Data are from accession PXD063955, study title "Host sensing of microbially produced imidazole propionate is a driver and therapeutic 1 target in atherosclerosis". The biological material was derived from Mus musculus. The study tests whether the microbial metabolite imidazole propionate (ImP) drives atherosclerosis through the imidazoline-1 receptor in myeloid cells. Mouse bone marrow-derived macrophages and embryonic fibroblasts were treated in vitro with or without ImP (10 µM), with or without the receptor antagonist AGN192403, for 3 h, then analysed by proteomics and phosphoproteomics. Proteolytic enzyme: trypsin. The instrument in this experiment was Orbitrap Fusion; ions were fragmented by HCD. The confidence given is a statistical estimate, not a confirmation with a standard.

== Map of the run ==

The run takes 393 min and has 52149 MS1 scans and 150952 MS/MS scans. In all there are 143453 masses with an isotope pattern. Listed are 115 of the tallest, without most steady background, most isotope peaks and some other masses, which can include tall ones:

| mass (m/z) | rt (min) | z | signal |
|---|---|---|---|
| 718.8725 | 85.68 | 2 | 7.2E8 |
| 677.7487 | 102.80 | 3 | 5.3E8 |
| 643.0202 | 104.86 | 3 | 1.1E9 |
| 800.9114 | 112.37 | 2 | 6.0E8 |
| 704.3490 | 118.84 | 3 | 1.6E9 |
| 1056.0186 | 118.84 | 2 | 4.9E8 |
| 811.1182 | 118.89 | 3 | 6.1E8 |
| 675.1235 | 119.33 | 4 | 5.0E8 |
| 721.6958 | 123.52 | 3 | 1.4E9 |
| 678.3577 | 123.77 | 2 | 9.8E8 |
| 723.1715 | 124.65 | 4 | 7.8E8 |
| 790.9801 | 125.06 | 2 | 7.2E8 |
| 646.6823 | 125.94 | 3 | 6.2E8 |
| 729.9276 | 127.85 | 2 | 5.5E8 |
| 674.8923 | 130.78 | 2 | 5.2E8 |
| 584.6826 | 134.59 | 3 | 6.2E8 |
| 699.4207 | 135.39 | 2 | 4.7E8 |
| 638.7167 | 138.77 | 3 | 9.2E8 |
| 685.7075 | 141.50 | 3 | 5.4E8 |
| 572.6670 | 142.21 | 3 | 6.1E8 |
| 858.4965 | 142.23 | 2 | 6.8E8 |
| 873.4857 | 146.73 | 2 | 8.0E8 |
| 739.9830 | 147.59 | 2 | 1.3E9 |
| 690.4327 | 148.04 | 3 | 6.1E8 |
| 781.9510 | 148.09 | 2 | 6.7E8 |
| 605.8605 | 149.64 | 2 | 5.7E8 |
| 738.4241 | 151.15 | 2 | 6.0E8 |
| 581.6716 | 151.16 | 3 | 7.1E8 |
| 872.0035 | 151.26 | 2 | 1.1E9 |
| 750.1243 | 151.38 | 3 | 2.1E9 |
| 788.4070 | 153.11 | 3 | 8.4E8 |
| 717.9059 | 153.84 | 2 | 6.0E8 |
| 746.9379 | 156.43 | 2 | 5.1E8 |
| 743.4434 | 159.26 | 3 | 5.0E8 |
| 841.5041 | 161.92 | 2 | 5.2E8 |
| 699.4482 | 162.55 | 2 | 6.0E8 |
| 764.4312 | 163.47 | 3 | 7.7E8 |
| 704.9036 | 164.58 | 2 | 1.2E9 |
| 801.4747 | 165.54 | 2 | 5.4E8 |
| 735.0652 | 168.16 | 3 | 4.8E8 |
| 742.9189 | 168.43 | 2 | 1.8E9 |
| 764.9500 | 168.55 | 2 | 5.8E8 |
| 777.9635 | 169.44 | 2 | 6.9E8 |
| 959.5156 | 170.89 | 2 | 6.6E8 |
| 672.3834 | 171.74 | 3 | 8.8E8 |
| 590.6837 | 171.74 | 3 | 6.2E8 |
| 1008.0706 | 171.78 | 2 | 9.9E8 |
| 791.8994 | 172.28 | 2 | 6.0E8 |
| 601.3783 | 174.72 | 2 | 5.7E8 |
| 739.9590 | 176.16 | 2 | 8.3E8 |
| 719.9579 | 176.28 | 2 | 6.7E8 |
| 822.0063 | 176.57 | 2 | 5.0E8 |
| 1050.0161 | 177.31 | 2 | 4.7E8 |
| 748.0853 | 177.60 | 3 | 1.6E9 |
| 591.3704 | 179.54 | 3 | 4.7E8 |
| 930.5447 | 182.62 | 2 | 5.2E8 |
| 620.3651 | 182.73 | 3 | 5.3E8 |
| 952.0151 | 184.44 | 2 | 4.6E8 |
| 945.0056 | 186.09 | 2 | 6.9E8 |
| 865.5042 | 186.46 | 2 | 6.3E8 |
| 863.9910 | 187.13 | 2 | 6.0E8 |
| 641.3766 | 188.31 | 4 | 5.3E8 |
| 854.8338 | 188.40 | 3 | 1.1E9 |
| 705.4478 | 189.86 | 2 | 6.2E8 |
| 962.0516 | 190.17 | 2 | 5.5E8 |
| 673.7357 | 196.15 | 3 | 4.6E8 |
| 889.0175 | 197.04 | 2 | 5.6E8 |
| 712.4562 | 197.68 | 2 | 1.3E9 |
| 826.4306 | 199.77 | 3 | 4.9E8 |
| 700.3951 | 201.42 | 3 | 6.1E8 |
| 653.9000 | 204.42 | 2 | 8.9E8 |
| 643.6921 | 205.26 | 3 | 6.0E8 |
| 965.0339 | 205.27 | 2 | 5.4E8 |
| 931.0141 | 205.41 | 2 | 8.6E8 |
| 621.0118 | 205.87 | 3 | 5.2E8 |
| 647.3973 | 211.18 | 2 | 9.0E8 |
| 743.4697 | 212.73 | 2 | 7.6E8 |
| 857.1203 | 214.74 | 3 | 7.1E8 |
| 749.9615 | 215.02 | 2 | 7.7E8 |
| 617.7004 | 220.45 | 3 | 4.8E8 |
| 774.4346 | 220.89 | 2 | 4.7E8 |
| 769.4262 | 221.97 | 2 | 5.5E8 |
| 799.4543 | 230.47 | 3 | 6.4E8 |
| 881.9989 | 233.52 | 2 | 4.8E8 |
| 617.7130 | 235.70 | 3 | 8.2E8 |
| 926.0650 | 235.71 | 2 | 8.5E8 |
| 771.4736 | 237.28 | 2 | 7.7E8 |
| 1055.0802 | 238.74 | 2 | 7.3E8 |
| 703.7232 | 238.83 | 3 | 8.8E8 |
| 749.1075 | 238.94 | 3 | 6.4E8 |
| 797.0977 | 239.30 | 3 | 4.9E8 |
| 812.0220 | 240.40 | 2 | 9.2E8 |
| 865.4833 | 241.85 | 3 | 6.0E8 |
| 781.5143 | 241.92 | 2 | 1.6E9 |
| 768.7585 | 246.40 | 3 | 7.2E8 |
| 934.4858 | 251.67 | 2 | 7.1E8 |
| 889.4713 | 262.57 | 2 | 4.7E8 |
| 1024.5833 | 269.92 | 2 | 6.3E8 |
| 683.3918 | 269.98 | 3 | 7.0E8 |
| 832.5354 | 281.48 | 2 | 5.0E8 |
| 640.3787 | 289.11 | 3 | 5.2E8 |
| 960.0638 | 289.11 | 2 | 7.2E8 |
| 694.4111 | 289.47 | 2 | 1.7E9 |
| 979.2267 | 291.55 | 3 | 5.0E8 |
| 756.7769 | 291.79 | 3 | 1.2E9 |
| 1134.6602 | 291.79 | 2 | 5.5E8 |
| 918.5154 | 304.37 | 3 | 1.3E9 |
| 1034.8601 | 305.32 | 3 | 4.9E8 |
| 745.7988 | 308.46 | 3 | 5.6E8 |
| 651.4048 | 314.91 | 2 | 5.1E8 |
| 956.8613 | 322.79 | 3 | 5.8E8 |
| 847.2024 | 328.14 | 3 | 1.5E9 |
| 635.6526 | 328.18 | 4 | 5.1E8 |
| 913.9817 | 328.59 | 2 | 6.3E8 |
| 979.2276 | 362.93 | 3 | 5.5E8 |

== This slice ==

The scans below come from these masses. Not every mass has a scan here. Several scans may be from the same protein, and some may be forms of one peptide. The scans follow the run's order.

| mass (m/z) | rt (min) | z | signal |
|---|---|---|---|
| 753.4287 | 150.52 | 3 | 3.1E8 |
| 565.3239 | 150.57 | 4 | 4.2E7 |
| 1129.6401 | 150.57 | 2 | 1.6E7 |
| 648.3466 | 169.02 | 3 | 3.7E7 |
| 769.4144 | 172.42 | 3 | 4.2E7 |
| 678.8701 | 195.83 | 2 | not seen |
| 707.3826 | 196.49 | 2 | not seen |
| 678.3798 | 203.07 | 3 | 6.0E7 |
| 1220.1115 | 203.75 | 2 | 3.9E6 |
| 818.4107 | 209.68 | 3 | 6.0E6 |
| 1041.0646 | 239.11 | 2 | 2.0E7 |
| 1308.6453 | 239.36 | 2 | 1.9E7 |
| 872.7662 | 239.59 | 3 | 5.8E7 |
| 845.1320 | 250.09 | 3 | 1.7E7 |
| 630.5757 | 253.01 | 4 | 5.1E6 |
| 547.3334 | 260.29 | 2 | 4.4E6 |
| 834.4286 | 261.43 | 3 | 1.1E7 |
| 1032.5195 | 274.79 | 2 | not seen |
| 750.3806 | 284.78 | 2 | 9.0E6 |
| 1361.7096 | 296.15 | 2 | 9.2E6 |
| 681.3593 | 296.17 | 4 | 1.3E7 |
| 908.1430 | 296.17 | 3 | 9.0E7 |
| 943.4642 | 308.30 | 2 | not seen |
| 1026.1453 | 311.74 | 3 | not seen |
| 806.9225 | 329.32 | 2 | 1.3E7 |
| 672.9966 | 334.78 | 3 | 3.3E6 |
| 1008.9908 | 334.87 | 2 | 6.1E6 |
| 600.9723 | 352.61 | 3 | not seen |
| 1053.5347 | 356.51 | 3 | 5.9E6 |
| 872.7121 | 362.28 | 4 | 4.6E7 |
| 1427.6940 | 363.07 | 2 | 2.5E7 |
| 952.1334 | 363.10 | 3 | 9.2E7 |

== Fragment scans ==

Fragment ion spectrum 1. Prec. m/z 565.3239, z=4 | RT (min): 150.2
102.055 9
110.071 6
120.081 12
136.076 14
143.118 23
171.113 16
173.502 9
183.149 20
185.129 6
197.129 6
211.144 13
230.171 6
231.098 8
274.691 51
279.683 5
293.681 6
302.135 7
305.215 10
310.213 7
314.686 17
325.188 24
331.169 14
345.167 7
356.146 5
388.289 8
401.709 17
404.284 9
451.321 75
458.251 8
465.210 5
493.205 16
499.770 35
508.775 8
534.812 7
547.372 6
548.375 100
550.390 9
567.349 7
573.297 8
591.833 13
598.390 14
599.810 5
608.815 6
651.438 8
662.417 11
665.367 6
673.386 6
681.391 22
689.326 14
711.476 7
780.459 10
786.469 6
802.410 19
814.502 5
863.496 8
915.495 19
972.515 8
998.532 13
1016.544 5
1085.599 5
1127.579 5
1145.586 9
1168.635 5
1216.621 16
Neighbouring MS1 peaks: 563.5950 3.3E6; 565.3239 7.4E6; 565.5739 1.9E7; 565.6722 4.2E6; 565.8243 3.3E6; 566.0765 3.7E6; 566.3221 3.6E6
Match: VAPEEHPVLLTEAPLNPK(tmtpro)
Chance of being right: 90%
Protein: Actin, cytoplasmic 2 (Actg1, P63260) (or a close relative)
Ion assignments:
| m/z | ion |
|---|---|
| 451.321 | y1 |
| 548.375 | y2 |
| 274.691 | y2 2+ |
| 662.417 | y3 |
| 171.113 | b2 |
| 972.515 | b9 |
| 1085.599 | b10 |
| 1168.635 | b11-H2O |
| 143.118 | a2 |
| 302.135 | internal-TEA |
| 310.213 | internal-PVL |
| 325.188 | internal-PLN |
| 356.146 | internal-PEE |
| 493.205 | internal-PEEH |
| 689.326 | internal-PEEHPV |
| 102.055 | imm. E |
| 110.071 | imm. H |
| 305.215 | whole tag |

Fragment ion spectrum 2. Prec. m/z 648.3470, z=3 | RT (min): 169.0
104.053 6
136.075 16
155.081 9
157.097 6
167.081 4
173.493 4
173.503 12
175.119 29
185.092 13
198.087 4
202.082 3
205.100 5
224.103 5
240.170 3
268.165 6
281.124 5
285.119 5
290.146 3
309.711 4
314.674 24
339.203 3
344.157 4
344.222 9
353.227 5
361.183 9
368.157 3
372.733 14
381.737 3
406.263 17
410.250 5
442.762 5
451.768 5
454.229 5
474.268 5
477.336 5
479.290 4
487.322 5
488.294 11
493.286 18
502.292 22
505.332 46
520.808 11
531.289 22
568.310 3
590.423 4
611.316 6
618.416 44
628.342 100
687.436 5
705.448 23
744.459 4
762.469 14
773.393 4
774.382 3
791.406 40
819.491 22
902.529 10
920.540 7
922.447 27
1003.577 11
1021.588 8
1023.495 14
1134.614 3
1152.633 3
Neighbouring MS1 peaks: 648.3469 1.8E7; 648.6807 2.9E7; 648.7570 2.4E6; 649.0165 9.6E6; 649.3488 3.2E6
Match: (tmtpro)-TVLSGGTTMYPGIADR
Chance of being right: 50%
Close rivals: (tmtpro)-TVLSGGTTMYPGLADR (prob. 50%)
The I/L forms fit the peaks equally well.
Protein: Actin, cytoplasmic 2 (Actg1, P63260) (or a close relative)
Ion assignments for the first candidate:
| m/z | ion |
|---|---|
| 175.119 | y1 |
| 290.146 | y2 |
| 361.183 | y3 |
| 474.268 | y4 |
| 531.289 | y5 |
| 628.342 | y6 |
| 314.674 | y6 2+ |
| 791.406 | y7 |
| 922.447 | y8 |
| 1023.495 | y9 |
| 406.263 | b1 |
| 505.332 | b2 |
| 618.416 | b3 |
| 705.448 | b4 |
| 762.469 | b5 |
| 819.491 | b6 |
| 920.540 | b7 |
| 1021.588 | b8 |
| 1152.633 | b9 |
| 344.157 | y3-NH3 |
| 611.316 | y6-NH3 |
| 773.393 | y7-H2O |
| 774.382 | y7-NH3 |
| 487.322 | b2-H2O |
| 687.436 | b4-H2O |
| 744.459 | b5-H2O |
| 902.529 | b7-H2O |
| 1003.577 | b8-H2O |
| 1134.614 | b9-H2O |
| 477.336 | a2 |
| 590.423 | a3 |
| 155.081 | internal-PG |
| 202.082 | internal-SGG |
| 268.165 | internal-PGI |
| 339.203 | internal-PGIA |
| 454.229 | internal-PGIAD |
| 104.053 | imm. M |
| 136.075 | imm. Y |

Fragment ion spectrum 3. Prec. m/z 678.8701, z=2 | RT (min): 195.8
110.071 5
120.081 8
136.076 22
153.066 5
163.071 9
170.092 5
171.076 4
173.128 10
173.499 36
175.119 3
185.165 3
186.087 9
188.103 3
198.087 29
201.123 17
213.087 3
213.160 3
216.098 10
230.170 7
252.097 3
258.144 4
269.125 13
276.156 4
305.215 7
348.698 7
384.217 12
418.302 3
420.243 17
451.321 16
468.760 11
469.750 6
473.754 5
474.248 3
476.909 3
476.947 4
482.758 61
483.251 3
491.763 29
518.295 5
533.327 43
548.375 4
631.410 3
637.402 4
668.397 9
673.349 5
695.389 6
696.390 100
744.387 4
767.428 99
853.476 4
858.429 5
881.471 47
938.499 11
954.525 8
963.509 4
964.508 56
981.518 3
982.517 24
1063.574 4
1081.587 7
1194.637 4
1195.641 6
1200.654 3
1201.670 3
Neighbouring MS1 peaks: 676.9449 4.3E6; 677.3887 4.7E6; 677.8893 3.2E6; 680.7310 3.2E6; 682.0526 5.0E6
Match: (tmtpro)-DLYANTVLSG
Chance of being right: 99%
Protein: Actin, cytoplasmic 2 (Actg1, P63260) (or a close relative)
Ion assignments:
| m/z | ion |
|---|---|
| 163.071 | y2 |
| 276.156 | y3 |
| 420.243 | b1 |
| 533.327 | b2 |
| 696.390 | b3 |
| 767.428 | b4 |
| 881.471 | b5 |
| 982.517 | b6 |
| 1081.587 | b7 |
| 258.144 | y3-H2O |
| 964.508 | b6-H2O |
| 1063.574 | b7-H2O |
| 668.397 | a3 |
| 853.476 | a5 |
| 954.525 | a6 |
| 173.128 | internal-TV-CO |
| 185.165 | internal-VL-CO |
| 186.087 | internal-AN |
| 188.103 | internal-NT-CO |
| 198.087 | internal-NT-H2O |
| 201.123 | internal-TV |
| 213.160 | internal-VL |
| 216.098 | internal-NT |
| 136.076 | imm. Y |
| 305.215 | whole tag |

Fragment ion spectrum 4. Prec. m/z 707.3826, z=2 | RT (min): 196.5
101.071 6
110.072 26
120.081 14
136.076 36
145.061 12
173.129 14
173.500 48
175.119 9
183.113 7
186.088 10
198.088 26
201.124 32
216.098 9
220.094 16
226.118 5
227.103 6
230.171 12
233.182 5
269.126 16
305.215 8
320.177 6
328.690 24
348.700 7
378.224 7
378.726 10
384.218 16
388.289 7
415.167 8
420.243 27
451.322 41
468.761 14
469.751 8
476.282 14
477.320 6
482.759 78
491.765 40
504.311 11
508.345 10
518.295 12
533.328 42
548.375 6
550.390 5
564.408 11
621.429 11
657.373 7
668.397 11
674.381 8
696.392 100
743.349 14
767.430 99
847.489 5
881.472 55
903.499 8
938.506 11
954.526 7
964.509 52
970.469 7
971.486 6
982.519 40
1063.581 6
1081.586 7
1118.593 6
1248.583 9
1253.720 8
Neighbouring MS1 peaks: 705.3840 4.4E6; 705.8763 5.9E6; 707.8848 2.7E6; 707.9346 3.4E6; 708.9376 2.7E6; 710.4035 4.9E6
Against scan 3, this peptide measures about 57.03 Da heavier. Shared peaks include scan 3's b1, b2, b3, b4, b5, b6 and b7. Shifted by that mass: that scan's y2 to 220.094 (y3 here).
Match: (tmtpro)-DLYANTVLSGG
Chance of being right: 99%
Protein: Actin, cytoplasmic 2 (Actg1, P63260) (or a close relative)
Ion assignments:
| m/z | ion |
|---|---|
| 220.094 | y3 |
| 420.243 | b1 |
| 533.328 | b2 |
| 696.392 | b3 |
| 767.430 | b4 |
| 881.472 | b5 |
| 982.519 | b6 |
| 1081.586 | b7 |
| 964.509 | b6-H2O |
| 1063.581 | b7-H2O |
| 668.397 | a3 |
| 954.526 | a6 |
| 145.061 | internal-SG |
| 173.129 | internal-TV-CO |
| 183.113 | internal-TV-H2O |
| 186.088 | internal-AN |
| 198.088 | internal-NT-H2O |
| 201.124 | internal-TV |
| 216.098 | internal-NT |
| 136.076 | imm. Y |
| 305.215 | whole tag |

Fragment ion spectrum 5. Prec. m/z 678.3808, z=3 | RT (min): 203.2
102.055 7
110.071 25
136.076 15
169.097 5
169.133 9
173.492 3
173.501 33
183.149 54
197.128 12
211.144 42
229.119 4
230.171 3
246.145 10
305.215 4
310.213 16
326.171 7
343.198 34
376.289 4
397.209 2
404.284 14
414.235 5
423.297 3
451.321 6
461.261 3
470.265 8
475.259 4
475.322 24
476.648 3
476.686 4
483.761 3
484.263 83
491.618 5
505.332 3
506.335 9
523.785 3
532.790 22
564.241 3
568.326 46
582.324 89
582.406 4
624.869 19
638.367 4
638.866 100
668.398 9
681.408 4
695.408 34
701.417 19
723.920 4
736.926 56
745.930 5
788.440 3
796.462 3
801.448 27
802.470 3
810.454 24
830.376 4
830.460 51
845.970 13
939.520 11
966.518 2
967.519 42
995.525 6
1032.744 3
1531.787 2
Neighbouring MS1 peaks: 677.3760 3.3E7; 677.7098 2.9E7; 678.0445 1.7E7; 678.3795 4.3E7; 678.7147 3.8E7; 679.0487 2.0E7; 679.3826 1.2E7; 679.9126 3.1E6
Match: (tmtpro)-VAPEEHPVLLTEAPLN
Chance of being right: 99%
Protein: Actin, cytoplasmic 2 (Actg1, P63260) (or a close relative)
Ion assignments:
| m/z | ion |
|---|---|
| 246.145 | y2 |
| 343.198 | y3 |
| 414.235 | y4 |
| 404.284 | b1 |
| 475.322 | b2 |
| 701.417 | b4 |
| 830.460 | b5 |
| 967.519 | b6 |
| 484.263 | b6 2+ |
| 532.790 | b7 2+ |
| 582.324 | b8 2+ |
| 638.866 | b9 2+ |
| 695.408 | b10 2+ |
| 745.930 | b11 2+ |
| 810.454 | b12 2+ |
| 845.970 | b13 2+ |
| 229.119 | y2-NH3 |
| 326.171 | y3-NH3 |
| 397.209 | y4-NH3 |
| 475.259 | b6-H2O 2+ |
| 523.785 | b7-H2O 2+ |
| 736.926 | b11-H2O 2+ |
| 801.448 | b12-H2O 2+ |
| 376.289 | a1 |
| 802.470 | a5 |
| 939.520 | a6 |
| 169.097 | internal-AP |
| 169.133 | internal-PV-CO |
| 183.149 | internal-PL-CO |
| 197.128 | internal-PV |
| 211.144 | internal-PL |
| 310.213 | internal-PVL |
| 423.297 | internal-PVLL |
| 102.055 | imm. E |
| 110.071 | imm. H |
| 305.215 | whole tag |

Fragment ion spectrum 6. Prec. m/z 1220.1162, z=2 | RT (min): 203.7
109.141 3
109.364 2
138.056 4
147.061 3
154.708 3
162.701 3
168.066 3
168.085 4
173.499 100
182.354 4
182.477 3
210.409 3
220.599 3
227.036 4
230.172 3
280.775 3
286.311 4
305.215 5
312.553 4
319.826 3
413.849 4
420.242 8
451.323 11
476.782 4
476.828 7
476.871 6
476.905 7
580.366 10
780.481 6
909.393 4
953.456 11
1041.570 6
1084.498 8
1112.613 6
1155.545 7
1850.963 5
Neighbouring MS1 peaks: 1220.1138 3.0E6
Match: (tmtpro)-DFEQEMATAASSSSLEK(tmtpro)
Chance of being right: 99%
Protein: Actin, cytoplasmic 2 (Actg1, P63260) (or a close relative)
Ion assignments:
| m/z | ion |
|---|---|
| 451.323 | y1 |
| 580.366 | y2 |
| 780.481 | y4 |
| 1041.570 | y7 |
| 1112.613 | y8 |
| 420.242 | b1 |
| 953.456 | b5 |
| 1084.498 | b6 |
| 1155.545 | b7 |
| 305.215 | whole tag |

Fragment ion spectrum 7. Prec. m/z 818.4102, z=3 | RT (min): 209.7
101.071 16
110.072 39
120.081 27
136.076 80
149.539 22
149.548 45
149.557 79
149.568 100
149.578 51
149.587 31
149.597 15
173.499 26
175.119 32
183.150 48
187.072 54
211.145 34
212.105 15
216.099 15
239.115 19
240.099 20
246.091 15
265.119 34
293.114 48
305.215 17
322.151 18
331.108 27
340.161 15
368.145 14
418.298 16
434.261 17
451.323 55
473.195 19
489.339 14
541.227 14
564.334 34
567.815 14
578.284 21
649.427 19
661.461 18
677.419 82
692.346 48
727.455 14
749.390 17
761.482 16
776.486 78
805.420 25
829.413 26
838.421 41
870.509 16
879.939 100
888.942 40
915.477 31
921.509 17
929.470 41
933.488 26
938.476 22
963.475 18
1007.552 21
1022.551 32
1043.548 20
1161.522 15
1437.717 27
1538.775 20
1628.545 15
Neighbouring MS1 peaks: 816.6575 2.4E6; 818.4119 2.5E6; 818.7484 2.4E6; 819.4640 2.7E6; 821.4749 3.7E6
Match: (tmtpro)-TTGIVMDSGDGVTHTVPIYEG
Chance of being right: 99%
Protein: Actin, cytoplasmic 2 (Actg1, P63260) (or a close relative)
Ion assignments:
| m/z | ion |
|---|---|
| 368.145 | y3 |
| 578.284 | y5 |
| 564.334 | b3 |
| 677.419 | b4 |
| 776.486 | b5 |
| 1022.551 | b7 |
| 1437.717 | b12 |
| 1538.775 | b13 |
| 838.421 | b14 2+ |
| 888.942 | b15 2+ |
| 938.476 | b16 2+ |
| 1043.548 | b18 2+ |
| 187.072 | y2-H2O |
| 829.413 | b14-H2O 2+ |
| 879.939 | b15-H2O 2+ |
| 929.470 | b16-H2O 2+ |
| 649.427 | a4 |
| 322.151 | internal-THT-H2O |
| 340.161 | internal-THT |
| 110.072 | imm. H |
| 136.076 | imm. Y |
| 305.215 | whole tag |

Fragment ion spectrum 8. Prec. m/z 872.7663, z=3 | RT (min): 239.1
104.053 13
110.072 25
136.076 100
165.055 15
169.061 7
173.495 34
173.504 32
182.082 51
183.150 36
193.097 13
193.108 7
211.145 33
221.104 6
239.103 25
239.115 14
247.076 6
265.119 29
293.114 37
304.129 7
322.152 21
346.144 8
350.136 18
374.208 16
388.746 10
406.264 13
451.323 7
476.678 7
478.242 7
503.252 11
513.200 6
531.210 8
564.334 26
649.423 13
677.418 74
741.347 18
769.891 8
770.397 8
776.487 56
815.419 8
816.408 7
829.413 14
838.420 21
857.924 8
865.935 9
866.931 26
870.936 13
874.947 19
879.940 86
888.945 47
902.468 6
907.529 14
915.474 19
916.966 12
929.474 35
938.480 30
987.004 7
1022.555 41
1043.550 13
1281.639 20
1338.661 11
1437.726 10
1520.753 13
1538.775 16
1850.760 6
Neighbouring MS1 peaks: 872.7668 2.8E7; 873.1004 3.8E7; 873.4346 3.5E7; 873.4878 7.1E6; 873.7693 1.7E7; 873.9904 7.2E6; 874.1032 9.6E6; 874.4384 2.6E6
Against scan 7, this peptide measures about 163.07 Da heavier. Shared peaks include scan 7's b5, b7, b12, b13, b14 2+, b15 2+, b16 2+ and b18 2+. Moved by the same mass: scan 7's y3 to 531.210 (y4 here), y5 to 741.347 (y6 here).
Match: (tmtpro)-TTGIVMDSGDGVTHTVPIYEGY
Chance of being right: 99%
Protein: Actin, cytoplasmic 2 (Actg1, P63260) (or a close relative)
Ion assignments:
| m/z | ion |
|---|---|
| 182.082 | y1 |
| 239.103 | y2 |
| 531.210 | y4 |
| 741.347 | y6 |
| 406.264 | b1 |
| 564.334 | b3 |
| 677.418 | b4 |
| 776.487 | b5 |
| 907.529 | b6 |
| 1022.555 | b7 |
| 1281.639 | b10 |
| 1338.661 | b11 |
| 1437.726 | b12 |
| 1538.775 | b13 |
| 838.420 | b14 2+ |
| 888.945 | b15 2+ |
| 938.480 | b16 2+ |
| 987.004 | b17 2+ |
| 1043.550 | b18 2+ |
| 350.136 | y3-H2O |
| 513.200 | y4-H2O |
| 1520.753 | b13-H2O |
| 829.413 | b14-H2O 2+ |
| 879.940 | b15-H2O 2+ |
| 929.474 | b16-H2O 2+ |
| 649.423 | a4 |
| 183.150 | internal-PI-CO |
| 211.145 | internal-PI |
| 221.104 | internal-TH-H2O |
| 239.115 | internal-TH |
| 247.076 | internal-MD |
| 265.119 | internal-YE-CO |
| 293.114 | internal-YE |
| 346.144 | internal-VMD |
| 374.208 | internal-PIY |
| 503.252 | internal-PIYE |
| 104.053 | imm. M |
| 110.072 | imm. H |
| 136.076 | imm. Y |

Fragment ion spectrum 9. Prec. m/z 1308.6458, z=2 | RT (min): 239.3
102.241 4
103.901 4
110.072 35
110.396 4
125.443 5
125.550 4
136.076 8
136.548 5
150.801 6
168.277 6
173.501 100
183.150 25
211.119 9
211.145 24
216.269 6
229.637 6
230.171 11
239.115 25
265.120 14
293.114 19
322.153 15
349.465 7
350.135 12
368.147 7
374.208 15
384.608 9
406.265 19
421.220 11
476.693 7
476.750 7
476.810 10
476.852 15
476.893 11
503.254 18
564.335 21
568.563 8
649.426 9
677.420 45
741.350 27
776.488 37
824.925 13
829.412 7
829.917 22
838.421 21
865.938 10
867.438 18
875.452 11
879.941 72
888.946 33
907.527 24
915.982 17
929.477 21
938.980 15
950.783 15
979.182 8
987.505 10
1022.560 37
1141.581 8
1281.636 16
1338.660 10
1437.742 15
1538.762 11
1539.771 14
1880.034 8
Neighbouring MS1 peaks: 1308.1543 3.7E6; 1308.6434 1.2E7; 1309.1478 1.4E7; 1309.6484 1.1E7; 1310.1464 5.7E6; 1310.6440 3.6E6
Same neutral mass as scan 8, at another charge and at about the same time. The peaks in common include scan 8's b6, b7, b10, b11, b12, b14 2+, b15 2+ and y6.
Match: (tmtpro)-TTGIVMDSGDGVTHTVPIYEGY
Chance of being right: 99%
Protein: Actin, cytoplasmic 2 (Actg1, P63260) (or a close relative)
Ion assignments:
| m/z | ion |
|---|---|
| 368.147 | y3 |
| 741.350 | y6 |
| 406.265 | b1 |
| 564.335 | b3 |
| 677.420 | b4 |
| 776.488 | b5 |
| 907.527 | b6 |
| 1022.560 | b7 |
| 1281.636 | b10 |
| 1338.660 | b11 |
| 1437.742 | b12 |
| 838.421 | b14 2+ |
| 888.946 | b15 2+ |
| 350.135 | y3-H2O |
| 829.412 | b14-H2O 2+ |
| 879.941 | b15-H2O 2+ |
| 929.477 | b16-H2O 2+ |
| 649.426 | a4 |
| 183.150 | internal-PI-CO |
| 211.119 | internal-TH-CO |
| 211.145 | internal-PI |
| 239.115 | internal-TH |
| 265.120 | internal-YE-CO |
| 293.114 | internal-YE |
| 374.208 | internal-PIY |
| 503.254 | internal-PIYE |
| 110.072 | imm. H |
| 136.076 | imm. Y |

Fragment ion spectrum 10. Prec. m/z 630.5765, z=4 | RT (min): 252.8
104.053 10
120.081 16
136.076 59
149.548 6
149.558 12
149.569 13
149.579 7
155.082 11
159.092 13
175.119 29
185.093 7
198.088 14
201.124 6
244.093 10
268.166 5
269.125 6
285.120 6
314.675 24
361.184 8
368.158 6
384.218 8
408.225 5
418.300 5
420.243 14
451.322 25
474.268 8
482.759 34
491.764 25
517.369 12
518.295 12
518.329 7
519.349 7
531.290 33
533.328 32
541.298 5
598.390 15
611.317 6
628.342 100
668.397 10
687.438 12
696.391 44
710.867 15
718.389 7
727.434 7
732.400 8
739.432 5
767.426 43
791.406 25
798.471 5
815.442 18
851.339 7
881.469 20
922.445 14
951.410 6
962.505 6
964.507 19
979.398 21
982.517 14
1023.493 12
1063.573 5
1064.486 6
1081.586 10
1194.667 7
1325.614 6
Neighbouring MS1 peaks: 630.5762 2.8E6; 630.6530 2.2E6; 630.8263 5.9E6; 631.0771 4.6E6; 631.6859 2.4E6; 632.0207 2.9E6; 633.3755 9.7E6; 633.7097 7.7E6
Match: (tmtpro)-DLYANTVLSGGTTMYPGIADR
Chance of being right: 50%
Close rivals: (tmtpro)-DLYANTVLSGGTTMYPGLADR (prob. 50%)
The I/L forms fit the peaks equally well.
Protein: Actin, cytoplasmic 2 (Actg1, P63260) (or a close relative)
Ion assignments for the first candidate:
| m/z | ion |
|---|---|
| 175.119 | y1 |
| 361.184 | y3 |
| 474.268 | y4 |
| 531.290 | y5 |
| 628.342 | y6 |
| 314.675 | y6 2+ |
| 791.406 | y7 |
| 922.445 | y8 |
| 1023.493 | y9 |
| 1325.614 | y13 |
| 420.243 | b1 |
| 533.328 | b2 |
| 696.391 | b3 |
| 767.426 | b4 |
| 881.469 | b5 |
| 982.517 | b6 |
| 1081.586 | b7 |
| 1194.667 | b8 |
| 611.317 | y6-NH3 |
| 964.507 | b6-H2O |
| 1063.573 | b7-H2O |
| 668.397 | a3 |
| 739.432 | a4 |
| 155.082 | internal-PG |
| 201.124 | internal-TV |
| 268.166 | internal-PGI |
| 104.053 | imm. M |
| 136.076 | imm. Y |

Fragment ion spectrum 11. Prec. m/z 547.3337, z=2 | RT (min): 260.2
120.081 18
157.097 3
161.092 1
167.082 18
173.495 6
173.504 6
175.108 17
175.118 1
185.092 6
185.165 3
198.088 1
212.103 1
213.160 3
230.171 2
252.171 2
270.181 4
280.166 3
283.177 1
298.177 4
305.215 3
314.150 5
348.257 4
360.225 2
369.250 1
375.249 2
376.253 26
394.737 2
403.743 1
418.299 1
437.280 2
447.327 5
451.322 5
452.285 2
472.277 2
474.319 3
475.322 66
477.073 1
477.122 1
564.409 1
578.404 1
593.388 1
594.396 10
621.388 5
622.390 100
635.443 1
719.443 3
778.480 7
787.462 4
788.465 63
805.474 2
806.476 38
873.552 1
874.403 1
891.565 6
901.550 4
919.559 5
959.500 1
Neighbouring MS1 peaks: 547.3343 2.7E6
Match: (tmtpro)-AVFPSIVG
Chance of being right: 99%
Protein: Actin, cytoplasmic 2 (Actg1, P63260) (or a close relative)
Ion assignments:
| m/z | ion |
|---|---|
| 175.108 | y2 |
| 472.277 | y5 |
| 376.253 | b1 |
| 475.322 | b2 |
| 622.390 | b3 |
| 719.443 | b4 |
| 806.476 | b5 |
| 919.559 | b6 |
| 157.097 | y2-H2O |
| 270.181 | y3-H2O |
| 788.465 | b5-H2O |
| 901.550 | b6-H2O |
| 348.257 | a1 |
| 447.327 | a2 |
| 594.396 | a3 |
| 778.480 | a5 |
| 891.565 | a6 |
| 167.082 | internal-PS-H2O |
| 185.092 | internal-PS |
| 185.165 | internal-IV-CO |
| 213.160 | internal-IV |
| 280.166 | internal-PSI-H2O |
| 298.177 | internal-PSI |
| 120.081 | imm. F |
| 305.215 | whole tag |

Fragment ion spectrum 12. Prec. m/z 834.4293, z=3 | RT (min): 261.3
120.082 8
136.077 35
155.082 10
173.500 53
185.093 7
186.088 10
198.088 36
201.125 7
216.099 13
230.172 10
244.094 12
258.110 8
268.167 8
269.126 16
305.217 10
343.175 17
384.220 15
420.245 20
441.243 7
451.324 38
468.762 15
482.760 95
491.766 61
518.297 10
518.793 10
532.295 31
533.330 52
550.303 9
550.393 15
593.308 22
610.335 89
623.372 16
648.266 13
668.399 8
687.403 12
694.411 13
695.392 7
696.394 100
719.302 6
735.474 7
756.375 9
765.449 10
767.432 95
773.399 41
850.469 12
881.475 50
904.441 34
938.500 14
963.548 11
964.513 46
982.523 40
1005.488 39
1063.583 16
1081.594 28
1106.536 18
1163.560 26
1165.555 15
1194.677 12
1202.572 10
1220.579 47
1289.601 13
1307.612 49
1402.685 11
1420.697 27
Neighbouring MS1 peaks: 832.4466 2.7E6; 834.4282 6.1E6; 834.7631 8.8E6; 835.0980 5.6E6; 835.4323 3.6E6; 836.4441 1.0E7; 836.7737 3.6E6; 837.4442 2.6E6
Match: (tmtpro)-DLYANTVLSGGTTMYPGIAD(-h2o)R
Chance of being right: 45%
Close rivals: (tmtpro)-DLYANTVLSGGTTMYPGLAD(-h2o)R (prob. 45%)
The I/L forms fit the peaks equally well.
Protein: Actin, cytoplasmic 2 (Actg1, P63260) (or a close relative)
Ion assignments for the first candidate:
| m/z | ion |
|---|---|
| 343.175 | y3 |
| 610.335 | y6 |
| 773.399 | y7 |
| 904.441 | y8 |
| 1005.488 | y9 |
| 1106.536 | y10 |
| 1163.560 | y11 |
| 1220.579 | y12 |
| 1307.612 | y13 |
| 1420.697 | y14 |
| 420.245 | b1 |
| 533.330 | b2 |
| 696.394 | b3 |
| 767.432 | b4 |
| 881.475 | b5 |
| 982.523 | b6 |
| 1081.594 | b7 |
| 1194.677 | b8 |
| 593.308 | y6-NH3 |
| 756.375 | y7-NH3 |
| 1202.572 | y12-H2O |
| 1289.601 | y13-H2O |
| 1402.685 | y14-H2O |
| 964.513 | b6-H2O |
| 1063.583 | b7-H2O |
| 668.399 | a3 |
| 155.082 | internal-PG |
| 186.088 | internal-AN |
| 198.088 | internal-NT-H2O |
| 201.125 | internal-TV |
| 216.099 | internal-NT |
| 268.167 | internal-PGI |
| 136.077 | imm. Y |
| 305.217 | whole tag |

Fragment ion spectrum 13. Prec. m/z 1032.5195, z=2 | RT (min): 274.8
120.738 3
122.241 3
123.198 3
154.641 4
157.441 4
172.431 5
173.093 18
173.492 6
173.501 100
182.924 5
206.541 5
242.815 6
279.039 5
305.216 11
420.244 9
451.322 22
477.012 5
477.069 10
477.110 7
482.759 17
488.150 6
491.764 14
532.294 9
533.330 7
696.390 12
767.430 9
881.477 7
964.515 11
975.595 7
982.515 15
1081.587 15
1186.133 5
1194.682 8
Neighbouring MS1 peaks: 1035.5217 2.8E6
Against scan 4, the neutral mass is about 650.27 Da heavier. The peaks in common include that scan's b1, b2, b3, b4, b5, b6 and b7.
Match: (tmtpro)-DLYANTVLSGGTTMYPG
Chance of being right: 99%
Protein: Actin, cytoplasmic 2 (Actg1, P63260) (or a close relative)
Ion assignments:
| m/z | ion |
|---|---|
| 173.093 | y2 |
| 420.244 | b1 |
| 533.330 | b2 |
| 696.390 | b3 |
| 767.430 | b4 |
| 881.477 | b5 |
| 982.515 | b6 |
| 1081.587 | b7 |
| 1194.682 | b8 |
| 964.515 | b6-H2O |
| 305.216 | whole tag |

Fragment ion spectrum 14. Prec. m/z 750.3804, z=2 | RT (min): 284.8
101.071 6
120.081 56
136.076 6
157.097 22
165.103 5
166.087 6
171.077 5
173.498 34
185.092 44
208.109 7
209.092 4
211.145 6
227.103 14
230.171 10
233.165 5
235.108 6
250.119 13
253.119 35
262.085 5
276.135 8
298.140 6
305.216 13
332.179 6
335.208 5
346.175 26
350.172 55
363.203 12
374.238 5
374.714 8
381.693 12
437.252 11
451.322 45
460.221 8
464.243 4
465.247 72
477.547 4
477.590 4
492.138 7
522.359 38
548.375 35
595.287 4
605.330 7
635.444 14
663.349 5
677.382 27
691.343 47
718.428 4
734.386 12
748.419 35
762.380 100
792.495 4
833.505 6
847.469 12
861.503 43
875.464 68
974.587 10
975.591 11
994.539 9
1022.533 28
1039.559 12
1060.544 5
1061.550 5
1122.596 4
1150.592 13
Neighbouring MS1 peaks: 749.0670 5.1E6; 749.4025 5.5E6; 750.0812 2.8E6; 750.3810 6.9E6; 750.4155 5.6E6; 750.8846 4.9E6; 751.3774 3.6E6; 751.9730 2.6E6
Match: (tmtpro)-C(cam)PEALFQPSF
Chance of being right: 65%
Close rivals: (tmtpro)-C(cam)PEAIFQPSF (prob. 35%)
The I/L forms fit the peaks equally well.
Protein: Actin, cytoplasmic 2 (Actg1, P63260) (or a close relative)
Ion assignments for the first candidate:
| m/z | ion |
|---|---|
| 166.087 | y1 |
| 253.119 | y2 |
| 350.172 | y3 |
| 465.247 | b1 |
| 691.343 | b3 |
| 762.380 | b4 |
| 875.464 | b5 |
| 1022.533 | b6 |
| 1150.592 | b7 |
| 235.108 | y2-H2O |
| 460.221 | y4-H2O |
| 437.252 | a1 |
| 663.349 | a3 |
| 734.386 | a4 |
| 847.469 | a5 |
| 994.539 | a6 |
| 1122.596 | a7 |
| 157.097 | internal-PS-CO |
| 185.092 | internal-PS |
| 209.092 | internal-PE-H2O |
| 227.103 | internal-PE |
| 276.135 | internal-FQ |
| 298.140 | internal-PEA |
| 101.071 | imm. Q |
| 120.081 | imm. F |
| 305.216 | whole tag |

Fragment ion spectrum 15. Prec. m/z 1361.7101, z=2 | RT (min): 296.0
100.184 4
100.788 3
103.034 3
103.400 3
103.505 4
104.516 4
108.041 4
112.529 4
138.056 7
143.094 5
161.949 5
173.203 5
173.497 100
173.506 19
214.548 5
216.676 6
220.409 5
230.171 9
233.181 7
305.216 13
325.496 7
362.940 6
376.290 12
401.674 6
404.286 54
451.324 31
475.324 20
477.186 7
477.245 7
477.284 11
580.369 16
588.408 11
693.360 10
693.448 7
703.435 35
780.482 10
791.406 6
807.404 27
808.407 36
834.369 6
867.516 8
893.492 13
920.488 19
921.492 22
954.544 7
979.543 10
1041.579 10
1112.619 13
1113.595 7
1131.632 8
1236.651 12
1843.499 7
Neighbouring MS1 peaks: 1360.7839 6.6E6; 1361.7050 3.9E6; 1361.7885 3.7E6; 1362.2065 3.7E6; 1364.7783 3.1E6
Relative to scan 6, the neutral mass is about 283.19 Da heavier. Shared peaks include scan 6's y1, y2, y4, y7 and y8. Shifted by that mass: scan 6's b1 to 703.435 (b4 here), b5 to 1236.651 (b8 here).
Match: (tmtpro)-VALDFEQEMATAASSSSLEK(tmtpro)
Chance of being right: 99%
Protein: Actin, cytoplasmic 2 (Actg1, P63260) (or a close relative)
Ion assignments:
| m/z | ion |
|---|---|
| 451.324 | y1 |
| 580.369 | y2 |
| 693.448 | y3 |
| 780.482 | y4 |
| 867.516 | y5 |
| 954.544 | y6 |
| 1041.579 | y7 |
| 1112.619 | y8 |
| 808.407 | y13 2+ |
| 404.286 | b1 |
| 475.324 | b2 |
| 588.408 | b3 |
| 703.435 | b4 |
| 979.543 | b6 |
| 1236.651 | b8 |
| 376.290 | a1 |
| 305.216 | whole tag |

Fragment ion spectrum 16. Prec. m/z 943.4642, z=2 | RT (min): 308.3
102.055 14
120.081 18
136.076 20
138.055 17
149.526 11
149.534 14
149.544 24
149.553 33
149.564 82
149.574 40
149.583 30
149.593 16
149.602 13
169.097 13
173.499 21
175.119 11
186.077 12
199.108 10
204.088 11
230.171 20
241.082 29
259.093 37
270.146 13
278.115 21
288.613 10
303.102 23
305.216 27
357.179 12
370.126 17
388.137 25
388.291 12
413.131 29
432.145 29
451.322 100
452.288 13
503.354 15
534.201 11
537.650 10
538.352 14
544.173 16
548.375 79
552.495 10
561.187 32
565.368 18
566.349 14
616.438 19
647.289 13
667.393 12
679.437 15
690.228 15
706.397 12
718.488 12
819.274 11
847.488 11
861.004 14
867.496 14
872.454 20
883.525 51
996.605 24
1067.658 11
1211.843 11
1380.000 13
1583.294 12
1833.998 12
Match: (ac)-MEEEEEAIGFLDK(tmtpro)
Chance of being right: 90%
Protein: Isoform 4 of Active breakpoint cluster region-related protein (Abr, Q5SSL4-4)
Ion assignments:
| m/z | ion |
|---|---|
| 451.322 | y1 |
| 566.349 | y2 |
| 679.437 | y3 |
| 883.525 | y5 |
| 996.605 | y6 |
| 303.102 | b2 |
| 432.145 | b3 |
| 561.187 | b4 |
| 690.228 | b5 |
| 819.274 | b6 |
| 370.126 | internal-EEE-H2O |
| 388.137 | internal-EEE |
| 102.055 | imm. E |
| 120.081 | imm. F |
| 305.216 | whole tag |

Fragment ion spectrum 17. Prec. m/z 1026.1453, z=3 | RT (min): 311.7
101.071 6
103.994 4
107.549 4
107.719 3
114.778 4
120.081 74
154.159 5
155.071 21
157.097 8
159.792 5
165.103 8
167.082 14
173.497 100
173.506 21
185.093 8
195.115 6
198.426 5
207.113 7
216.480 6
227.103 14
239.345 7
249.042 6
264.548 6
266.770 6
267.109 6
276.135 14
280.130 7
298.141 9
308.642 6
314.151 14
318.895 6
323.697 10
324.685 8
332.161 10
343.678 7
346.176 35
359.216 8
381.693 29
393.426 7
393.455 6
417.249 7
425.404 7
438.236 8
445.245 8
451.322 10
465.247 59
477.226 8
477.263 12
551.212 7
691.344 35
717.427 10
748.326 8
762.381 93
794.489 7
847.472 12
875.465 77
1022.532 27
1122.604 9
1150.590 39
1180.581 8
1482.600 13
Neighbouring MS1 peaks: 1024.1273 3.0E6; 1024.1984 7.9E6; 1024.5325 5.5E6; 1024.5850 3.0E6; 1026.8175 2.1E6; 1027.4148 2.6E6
Match: (tmtpro)-C(cam)PEALFQPSFLGMESC(cam)GIHETTFN
Chance of being right: 90%
Protein: Actin, cytoplasmic 2 (Actg1, P63260) (or a close relative)
Ion assignments:
| m/z | ion |
|---|---|
| 280.130 | y2 |
| 748.326 | y6 |
| 1482.600 | y13 |
| 465.247 | b1 |
| 691.344 | b3 |
| 762.381 | b4 |
| 875.465 | b5 |
| 1022.532 | b6 |
| 1150.590 | b7 |
| 847.472 | a5 |
| 1122.604 | a7 |
| 157.097 | internal-PS-CO |
| 167.082 | internal-PS-H2O |
| 185.093 | internal-PS |
| 227.103 | internal-PE |
| 267.109 | internal-HE |
| 276.135 | internal-FQ |
| 298.141 | internal-PEA |
| 314.151 | internal-PSF-H2O |
| 332.161 | internal-PSF |
| 445.245 | internal-PSFL |
| 101.071 | imm. Q |
| 120.081 | imm. F |

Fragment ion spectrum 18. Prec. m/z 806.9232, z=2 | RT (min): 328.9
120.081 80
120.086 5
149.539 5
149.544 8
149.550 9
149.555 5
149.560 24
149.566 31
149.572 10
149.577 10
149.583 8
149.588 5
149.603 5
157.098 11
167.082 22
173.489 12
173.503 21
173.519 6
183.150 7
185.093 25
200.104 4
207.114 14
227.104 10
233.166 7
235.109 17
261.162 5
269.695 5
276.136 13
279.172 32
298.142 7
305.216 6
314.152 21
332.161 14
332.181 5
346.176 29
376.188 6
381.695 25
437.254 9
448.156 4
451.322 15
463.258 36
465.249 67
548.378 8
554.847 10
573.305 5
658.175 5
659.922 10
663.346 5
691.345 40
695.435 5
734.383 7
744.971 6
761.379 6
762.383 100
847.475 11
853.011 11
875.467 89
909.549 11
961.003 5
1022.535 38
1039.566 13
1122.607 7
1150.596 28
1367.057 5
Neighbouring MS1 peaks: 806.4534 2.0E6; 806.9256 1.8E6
Against scan 17, the neutral mass is about 1463.58 Da lighter. Recurring here: that scan's b1, b3, b4, b5, b6 and b7.
Match: (tmtpro)-C(cam)PEALFQPSFL
Chance of being right: 65%
Close rivals: (tmtpro)-C(cam)PEAIFQPSFL (prob. 35%)
The I/L forms fit the peaks equally well.
Protein: Actin, cytoplasmic 2 (Actg1, P63260) (or a close relative)
Ion assignments for the first candidate:
| m/z | ion |
|---|---|
| 279.172 | y2 |
| 463.258 | y4 |
| 465.249 | b1 |
| 691.345 | b3 |
| 762.383 | b4 |
| 875.467 | b5 |
| 1022.535 | b6 |
| 1150.596 | b7 |
| 261.162 | y2-H2O |
| 573.305 | y5-H2O |
| 437.254 | a1 |
| 663.346 | a3 |
| 734.383 | a4 |
| 847.475 | a5 |
| 1122.607 | a7 |
| 157.098 | internal-PS-CO |
| 167.082 | internal-PS-H2O |
| 185.093 | internal-PS |
| 207.114 | internal-SF-CO |
| 227.104 | internal-PE |
| 235.109 | internal-SF |
| 276.136 | internal-FQ |
| 298.142 | internal-PEA |
| 314.152 | internal-PSF-H2O |
| 332.161 | internal-PSF |
| 120.081 | imm. F |
| 305.216 | whole tag |

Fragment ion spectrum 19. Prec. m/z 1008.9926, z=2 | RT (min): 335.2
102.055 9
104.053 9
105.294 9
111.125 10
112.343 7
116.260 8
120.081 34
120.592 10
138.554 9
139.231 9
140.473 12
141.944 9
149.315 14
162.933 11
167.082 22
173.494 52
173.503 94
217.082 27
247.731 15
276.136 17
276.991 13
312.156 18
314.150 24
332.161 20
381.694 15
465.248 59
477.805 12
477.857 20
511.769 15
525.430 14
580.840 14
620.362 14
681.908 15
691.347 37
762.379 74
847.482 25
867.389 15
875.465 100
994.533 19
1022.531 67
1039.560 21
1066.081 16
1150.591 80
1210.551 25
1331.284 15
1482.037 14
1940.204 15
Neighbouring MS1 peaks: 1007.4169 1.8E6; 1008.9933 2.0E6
Compared with scan 17, the neutral mass is about 1059.44 Da lighter. Recurring here: scan 17's b1, b3, b4, b5, b6 and b7.
Match: (tmtpro)-C(cam)PEALFQPSFLGMES
Chance of being right: 90%
Protein: Actin, cytoplasmic 2 (Actg1, P63260) (or a close relative)
Ion assignments:
| m/z | ion |
|---|---|
| 867.389 | y8 |
| 465.248 | b1 |
| 691.347 | b3 |
| 762.379 | b4 |
| 875.465 | b5 |
| 1022.531 | b6 |
| 1150.591 | b7 |
| 217.082 | y2-H2O |
| 994.533 | a6 |
| 276.136 | internal-FQ |
| 314.150 | internal-PSF-H2O |
| 332.161 | internal-PSF |
| 102.055 | imm. E |
| 104.053 | imm. M |
| 120.081 | imm. F |

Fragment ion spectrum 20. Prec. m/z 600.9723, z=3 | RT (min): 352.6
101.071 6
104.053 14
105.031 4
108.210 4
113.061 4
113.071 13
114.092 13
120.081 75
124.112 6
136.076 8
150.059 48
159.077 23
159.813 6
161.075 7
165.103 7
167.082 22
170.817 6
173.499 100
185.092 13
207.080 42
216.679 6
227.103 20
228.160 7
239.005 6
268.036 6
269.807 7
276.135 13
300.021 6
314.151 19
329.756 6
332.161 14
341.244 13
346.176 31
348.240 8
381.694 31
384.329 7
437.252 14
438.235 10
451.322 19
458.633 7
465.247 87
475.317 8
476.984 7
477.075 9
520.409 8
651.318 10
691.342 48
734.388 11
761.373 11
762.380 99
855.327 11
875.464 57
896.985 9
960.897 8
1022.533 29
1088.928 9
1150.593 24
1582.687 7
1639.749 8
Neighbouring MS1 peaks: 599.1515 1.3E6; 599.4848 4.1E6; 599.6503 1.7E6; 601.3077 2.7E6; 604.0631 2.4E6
Relative to scan 19, this peptide measures about 216.08 Da lighter. Shared peaks include that scan's b1, b3, b4, b5, b6 and b7. Shifted by that mass: that scan's y8 to 651.318 (y6 here).
Match: (tmtpro)-C(cam)PEALFQPSFLGM
Chance of being right: 99%
Protein: Actin, cytoplasmic 2 (Actg1, P63260) (or a close relative)
Ion assignments:
| m/z | ion |
|---|---|
| 150.059 | y1 |
| 207.080 | y2 |
| 651.318 | y6 |
| 465.247 | b1 |
| 691.342 | b3 |
| 762.380 | b4 |
| 875.464 | b5 |
| 1022.533 | b6 |
| 1150.593 | b7 |
| 761.373 | y7-H2O |
| 437.252 | a1 |
| 734.388 | a4 |
| 167.082 | internal-PS-H2O |
| 185.092 | internal-PS |
| 227.103 | internal-PE |
| 276.135 | internal-FQ |
| 314.151 | internal-PSF-H2O |
| 332.161 | internal-PSF |
| 101.071 | imm. Q |
| 104.053 | imm. M |
| 120.081 | imm. F |

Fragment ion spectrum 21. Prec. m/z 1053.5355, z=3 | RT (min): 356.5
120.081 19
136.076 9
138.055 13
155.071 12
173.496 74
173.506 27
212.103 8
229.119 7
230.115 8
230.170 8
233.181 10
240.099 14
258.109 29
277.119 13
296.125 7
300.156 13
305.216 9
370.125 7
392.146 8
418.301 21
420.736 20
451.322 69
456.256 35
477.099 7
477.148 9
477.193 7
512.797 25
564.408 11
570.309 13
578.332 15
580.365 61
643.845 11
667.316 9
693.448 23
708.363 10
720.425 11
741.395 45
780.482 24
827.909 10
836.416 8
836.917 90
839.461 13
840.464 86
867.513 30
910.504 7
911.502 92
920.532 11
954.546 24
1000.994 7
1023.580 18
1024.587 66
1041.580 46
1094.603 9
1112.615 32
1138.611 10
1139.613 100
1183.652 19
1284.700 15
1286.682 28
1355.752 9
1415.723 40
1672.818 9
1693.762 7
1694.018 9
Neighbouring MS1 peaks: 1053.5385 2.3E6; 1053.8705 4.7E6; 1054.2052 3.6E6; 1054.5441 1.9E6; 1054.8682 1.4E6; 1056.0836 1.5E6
Compared with scan 15, the neutral mass is about 436.18 Da heavier. Recurring here: scan 15's y1, y2, y3, y4, y5, y6, y7 and y8. Moved by the same mass: scan 15's b1 to 840.464 (b4 here), b2 to 911.502 (b5 here), b3 to 1024.587 (b6 here), b4 to 1139.613 (b7 here), b6 to 1415.723 (b9 here).
Match: (tmtpro)-LC(cam)YVALDFEQEMATAASSSSLEK(tmtpro)
Chance of being right: 99%
Protein: Actin, cytoplasmic 2 (Actg1, P63260) (or a close relative)
Ion assignments:
| m/z | ion |
|---|---|
| 451.322 | y1 |
| 580.365 | y2 |
| 693.448 | y3 |
| 780.482 | y4 |
| 867.513 | y5 |
| 954.546 | y6 |
| 1041.580 | y7 |
| 1112.615 | y8 |
| 1183.652 | y9 |
| 1284.700 | y10 |
| 418.301 | b1 |
| 578.332 | b2 |
| 741.395 | b3 |
| 840.464 | b4 |
| 911.502 | b5 |
| 1024.587 | b6 |
| 1139.613 | b7 |
| 1286.682 | b8 |
| 1415.723 | b9 |
| 1672.818 | b11 |
| 1094.603 | y8-H2O |
| 212.103 | internal-AAS-H2O |
| 229.119 | internal-LD |
| 230.115 | internal-AAS |
| 240.099 | internal-EQ-H2O |
| 258.109 | internal-EQ |
| 277.119 | internal-FE |
| 300.156 | internal-ALD |
| 392.146 | internal-DFE |
| 120.081 | imm. F |
| 136.076 | imm. Y |
| 305.216 | whole tag |

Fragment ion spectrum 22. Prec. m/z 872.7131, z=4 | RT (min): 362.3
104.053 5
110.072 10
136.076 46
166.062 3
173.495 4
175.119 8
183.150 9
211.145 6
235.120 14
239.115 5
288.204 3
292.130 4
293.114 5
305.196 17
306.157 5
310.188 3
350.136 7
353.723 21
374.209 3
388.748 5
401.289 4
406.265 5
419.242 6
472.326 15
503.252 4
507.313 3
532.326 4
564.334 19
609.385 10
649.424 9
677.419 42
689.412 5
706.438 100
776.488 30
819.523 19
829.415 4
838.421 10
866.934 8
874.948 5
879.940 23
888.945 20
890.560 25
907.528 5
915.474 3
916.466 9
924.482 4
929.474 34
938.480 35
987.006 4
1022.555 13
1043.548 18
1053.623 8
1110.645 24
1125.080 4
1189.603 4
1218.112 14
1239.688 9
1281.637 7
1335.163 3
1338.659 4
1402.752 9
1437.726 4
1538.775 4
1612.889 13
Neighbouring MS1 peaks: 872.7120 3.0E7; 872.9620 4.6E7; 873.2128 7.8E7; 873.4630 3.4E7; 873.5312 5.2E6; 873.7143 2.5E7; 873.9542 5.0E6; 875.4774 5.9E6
Against scan 8, this peptide measures about 871.55 Da heavier. Recurring here: that scan's b11, b12, b13, b14 2+, b15 2+, b16 2+, b17 2+ and b18 2+. Moved by the same mass: that scan's y1 to 1053.623 (y9 here), y2 to 1110.645 (y10 here), y4 to 1402.752 (y12 here), y6 to 1612.889 (y14 here).
Match: (tmtpro)-TTGIVMDSGDGVTHTVPIYEGYALPHAILR
Chance of being right: 99%
Protein: Actin, cytoplasmic 2 (Actg1, P63260) (or a close relative)
Ion assignments:
| m/z | ion |
|---|---|
| 175.119 | y1 |
| 288.204 | y2 |
| 401.289 | y3 |
| 472.326 | y4 |
| 609.385 | y5 |
| 305.196 | y5 2+ |
| 706.438 | y6 |
| 353.723 | y6 2+ |
| 819.523 | y7 |
| 890.560 | y8 |
| 1053.623 | y9 |
| 1110.645 | y10 |
| 1239.688 | y11 |
| 1402.752 | y12 |
| 1612.889 | y14 |
| 406.265 | b1 |
| 507.313 | b2 |
| 564.334 | b3 |
| 677.419 | b4 |
| 776.488 | b5 |
| 907.528 | b6 |
| 1022.555 | b7 |
| 1281.637 | b10 |
| 1338.659 | b11 |
| 1437.726 | b12 |
| 1538.775 | b13 |
| 838.421 | b14 2+ |
| 888.945 | b15 2+ |
| 938.480 | b16 2+ |
| 987.006 | b17 2+ |
| 1043.548 | b18 2+ |
| 1125.080 | b19 2+ |
| 1189.603 | b20 2+ |
| 1218.112 | b21 2+ |
| 1335.163 | b23 2+ |
| 689.412 | y6-NH3 |
| 829.415 | b14-H2O 2+ |
| 879.940 | b15-H2O 2+ |
| 929.474 | b16-H2O 2+ |
| 649.424 | a4 |
| 183.150 | internal-PI-CO |
| 211.145 | internal-PI |
| 235.120 | internal-PH |
| 239.115 | internal-TH |
| 292.130 | internal-GYA |
| 293.114 | internal-YE |
| 306.157 | internal-PHA |
| 350.136 | internal-YEG |
| 374.209 | internal-PIY |
| 419.242 | internal-ALPH |
| 503.252 | internal-PIYE |
| 532.326 | internal-PHAIL |
| 104.053 | imm. M |
| 110.072 | imm. H |
| 136.076 | imm. Y |

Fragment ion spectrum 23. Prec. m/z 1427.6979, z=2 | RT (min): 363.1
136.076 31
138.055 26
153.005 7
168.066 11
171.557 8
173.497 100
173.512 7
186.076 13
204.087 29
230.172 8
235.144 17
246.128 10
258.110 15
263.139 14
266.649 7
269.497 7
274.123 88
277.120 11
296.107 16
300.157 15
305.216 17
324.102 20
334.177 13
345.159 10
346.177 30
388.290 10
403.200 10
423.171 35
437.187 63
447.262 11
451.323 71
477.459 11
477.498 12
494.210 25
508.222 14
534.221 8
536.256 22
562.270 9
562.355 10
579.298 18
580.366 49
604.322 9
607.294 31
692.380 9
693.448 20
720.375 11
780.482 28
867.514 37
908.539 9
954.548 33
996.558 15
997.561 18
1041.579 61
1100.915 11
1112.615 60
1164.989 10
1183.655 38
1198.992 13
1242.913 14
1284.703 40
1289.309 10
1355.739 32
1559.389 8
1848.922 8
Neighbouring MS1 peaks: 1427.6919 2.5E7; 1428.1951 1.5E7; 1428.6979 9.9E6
Compared with scan 21, the neutral mass is about 304.20 Da lighter. Shared peaks include that scan's y3, y4, y5, y6, y7, y8, y9 and y10. Moved by the same mass: scan 21's b2 to 274.123, b3 to 437.187, b4 to 536.256, b5 to 607.294, b6 to 720.375.
Match: LC(cam)YVALDFEQEMATAASSSSLEK(tmtpro)
Chance of being right: 99%
Protein: Actin, cytoplasmic 2 (Actg1, P63260) (or a close relative)
Ion assignments:
| m/z | ion |
|---|---|
| 451.323 | y1 |
| 580.366 | y2 |
| 693.448 | y3 |
| 780.482 | y4 |
| 867.514 | y5 |
| 954.548 | y6 |
| 1041.579 | y7 |
| 1112.615 | y8 |
| 1183.655 | y9 |
| 1284.703 | y10 |
| 1355.739 | y11 |
| 274.123 | b2 |
| 437.187 | b3 |
| 536.256 | b4 |
| 607.294 | b5 |
| 720.375 | b6 |
| 562.355 | y2-H2O |
| 246.128 | a2 |
| 579.298 | a5 |
| 692.380 | a6 |
| 235.144 | internal-YV-CO |
| 258.110 | internal-EQ |
| 263.139 | internal-YV |
| 277.120 | internal-FE |
| 296.107 | internal-C(cam)Y-CO |
| 300.157 | internal-ALD |
| 324.102 | internal-C(cam)Y |
| 334.177 | internal-YVA |
| 423.171 | internal-C(cam)YV |
| 447.262 | internal-YVAL |
| 494.210 | internal-C(cam)YVA |
| 534.221 | internal-FEQE |
| 136.076 | imm. Y |
| 305.216 | whole tag |

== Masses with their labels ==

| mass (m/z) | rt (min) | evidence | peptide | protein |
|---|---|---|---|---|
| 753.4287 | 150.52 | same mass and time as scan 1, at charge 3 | VAPEEHPVLLTEAPLNPK(tmtpro) | Actg1 (or a close relative) |
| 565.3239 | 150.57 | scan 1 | VAPEEHPVLLTEAPLNPK(tmtpro) | Actg1 (or a close relative) |
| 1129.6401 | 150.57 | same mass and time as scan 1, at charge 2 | VAPEEHPVLLTEAPLNPK(tmtpro) | Actg1 (or a close relative) |
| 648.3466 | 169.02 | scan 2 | (tmtpro)-TVLSGGTTMYPGIADR (I or L uncertain) | Actg1 (or a close relative) |
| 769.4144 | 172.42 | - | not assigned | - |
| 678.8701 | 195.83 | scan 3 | (tmtpro)-DLYANTVLSG | Actg1 (or a close relative) |
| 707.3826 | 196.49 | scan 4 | (tmtpro)-DLYANTVLSGG | Actg1 (or a close relative) |
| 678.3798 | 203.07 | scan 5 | (tmtpro)-VAPEEHPVLLTEAPLN | Actg1 (or a close relative) |
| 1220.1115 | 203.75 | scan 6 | (tmtpro)-DFEQEMATAASSSSLEK(tmtpro) | Actg1 (or a close relative) |
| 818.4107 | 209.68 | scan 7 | (tmtpro)-TTGIVMDSGDGVTHTVPIYEG | Actg1 (or a close relative) |
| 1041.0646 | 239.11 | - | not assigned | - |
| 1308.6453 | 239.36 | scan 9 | (tmtpro)-TTGIVMDSGDGVTHTVPIYEGY | Actg1 (or a close relative) |
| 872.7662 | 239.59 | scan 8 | (tmtpro)-TTGIVMDSGDGVTHTVPIYEGY | Actg1 (or a close relative) |
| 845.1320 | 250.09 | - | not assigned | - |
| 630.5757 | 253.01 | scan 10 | (tmtpro)-DLYANTVLSGGTTMYPGIADR (I or L uncertain) | Actg1 (or a close relative) |
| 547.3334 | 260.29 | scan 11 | (tmtpro)-AVFPSIVG | Actg1 (or a close relative) |
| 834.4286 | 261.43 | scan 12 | (tmtpro)-DLYANTVLSGGTTMYPGIAD(-h2o)R (I or L uncertain) | Actg1 (or a close relative) |
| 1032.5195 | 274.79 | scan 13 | (tmtpro)-DLYANTVLSGGTTMYPG | Actg1 (or a close relative) |
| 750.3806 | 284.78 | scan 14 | (tmtpro)-C(cam)PEALFQPSF (I or L uncertain) | Actg1 (or a close relative) |
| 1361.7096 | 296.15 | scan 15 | (tmtpro)-VALDFEQEMATAASSSSLEK(tmtpro) | Actg1 (or a close relative) |
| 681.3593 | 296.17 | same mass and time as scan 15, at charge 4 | (tmtpro)-VALDFEQEMATAASSSSLEK(tmtpro) | Actg1 (or a close relative) |
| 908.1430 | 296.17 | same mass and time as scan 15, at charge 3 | (tmtpro)-VALDFEQEMATAASSSSLEK(tmtpro) | Actg1 (or a close relative) |
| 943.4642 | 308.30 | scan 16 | (ac)-MEEEEEAIGFLDK(tmtpro) | Abr |
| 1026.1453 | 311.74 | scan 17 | (tmtpro)-C(cam)PEALFQPSFLGMESC(cam)GIHETTFN | Actg1 (or a close relative) |
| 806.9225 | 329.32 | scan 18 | (tmtpro)-C(cam)PEALFQPSFL (I or L uncertain) | Actg1 (or a close relative) |
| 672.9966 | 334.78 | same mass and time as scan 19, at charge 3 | (tmtpro)-C(cam)PEALFQPSFLGMES | Actg1 (or a close relative) |
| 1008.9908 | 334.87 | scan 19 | (tmtpro)-C(cam)PEALFQPSFLGMES | Actg1 (or a close relative) |
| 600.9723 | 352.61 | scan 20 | (tmtpro)-C(cam)PEALFQPSFLGM | Actg1 (or a close relative) |
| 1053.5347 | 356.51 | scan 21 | (tmtpro)-LC(cam)YVALDFEQEMATAASSSSLEK(tmtpro) | Actg1 (or a close relative) |
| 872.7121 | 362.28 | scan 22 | (tmtpro)-TTGIVMDSGDGVTHTVPIYEGYALPHAILR | Actg1 (or a close relative) |
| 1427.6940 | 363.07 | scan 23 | LC(cam)YVALDFEQEMATAASSSSLEK(tmtpro) | Actg1 (or a close relative) |
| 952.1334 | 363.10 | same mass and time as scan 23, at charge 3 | LC(cam)YVALDFEQEMATAASSSSLEK(tmtpro) | Actg1 (or a close relative) |

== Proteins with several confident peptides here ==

- Scans 1, 2, 3, 4, 5, 6, 7, 8, 9, 10, 11, 12, 13, 14, 15, 17, 18, 19, 20, 21, 22 and 23: 19 peptides of Actin, cytoplasmic 2 (Actg1, P63260). These scans cover residues 29-36, 96-113, 148-177, 216-238, 257-280 and 292-312 of its 375 residues. Each could also come from a close relative.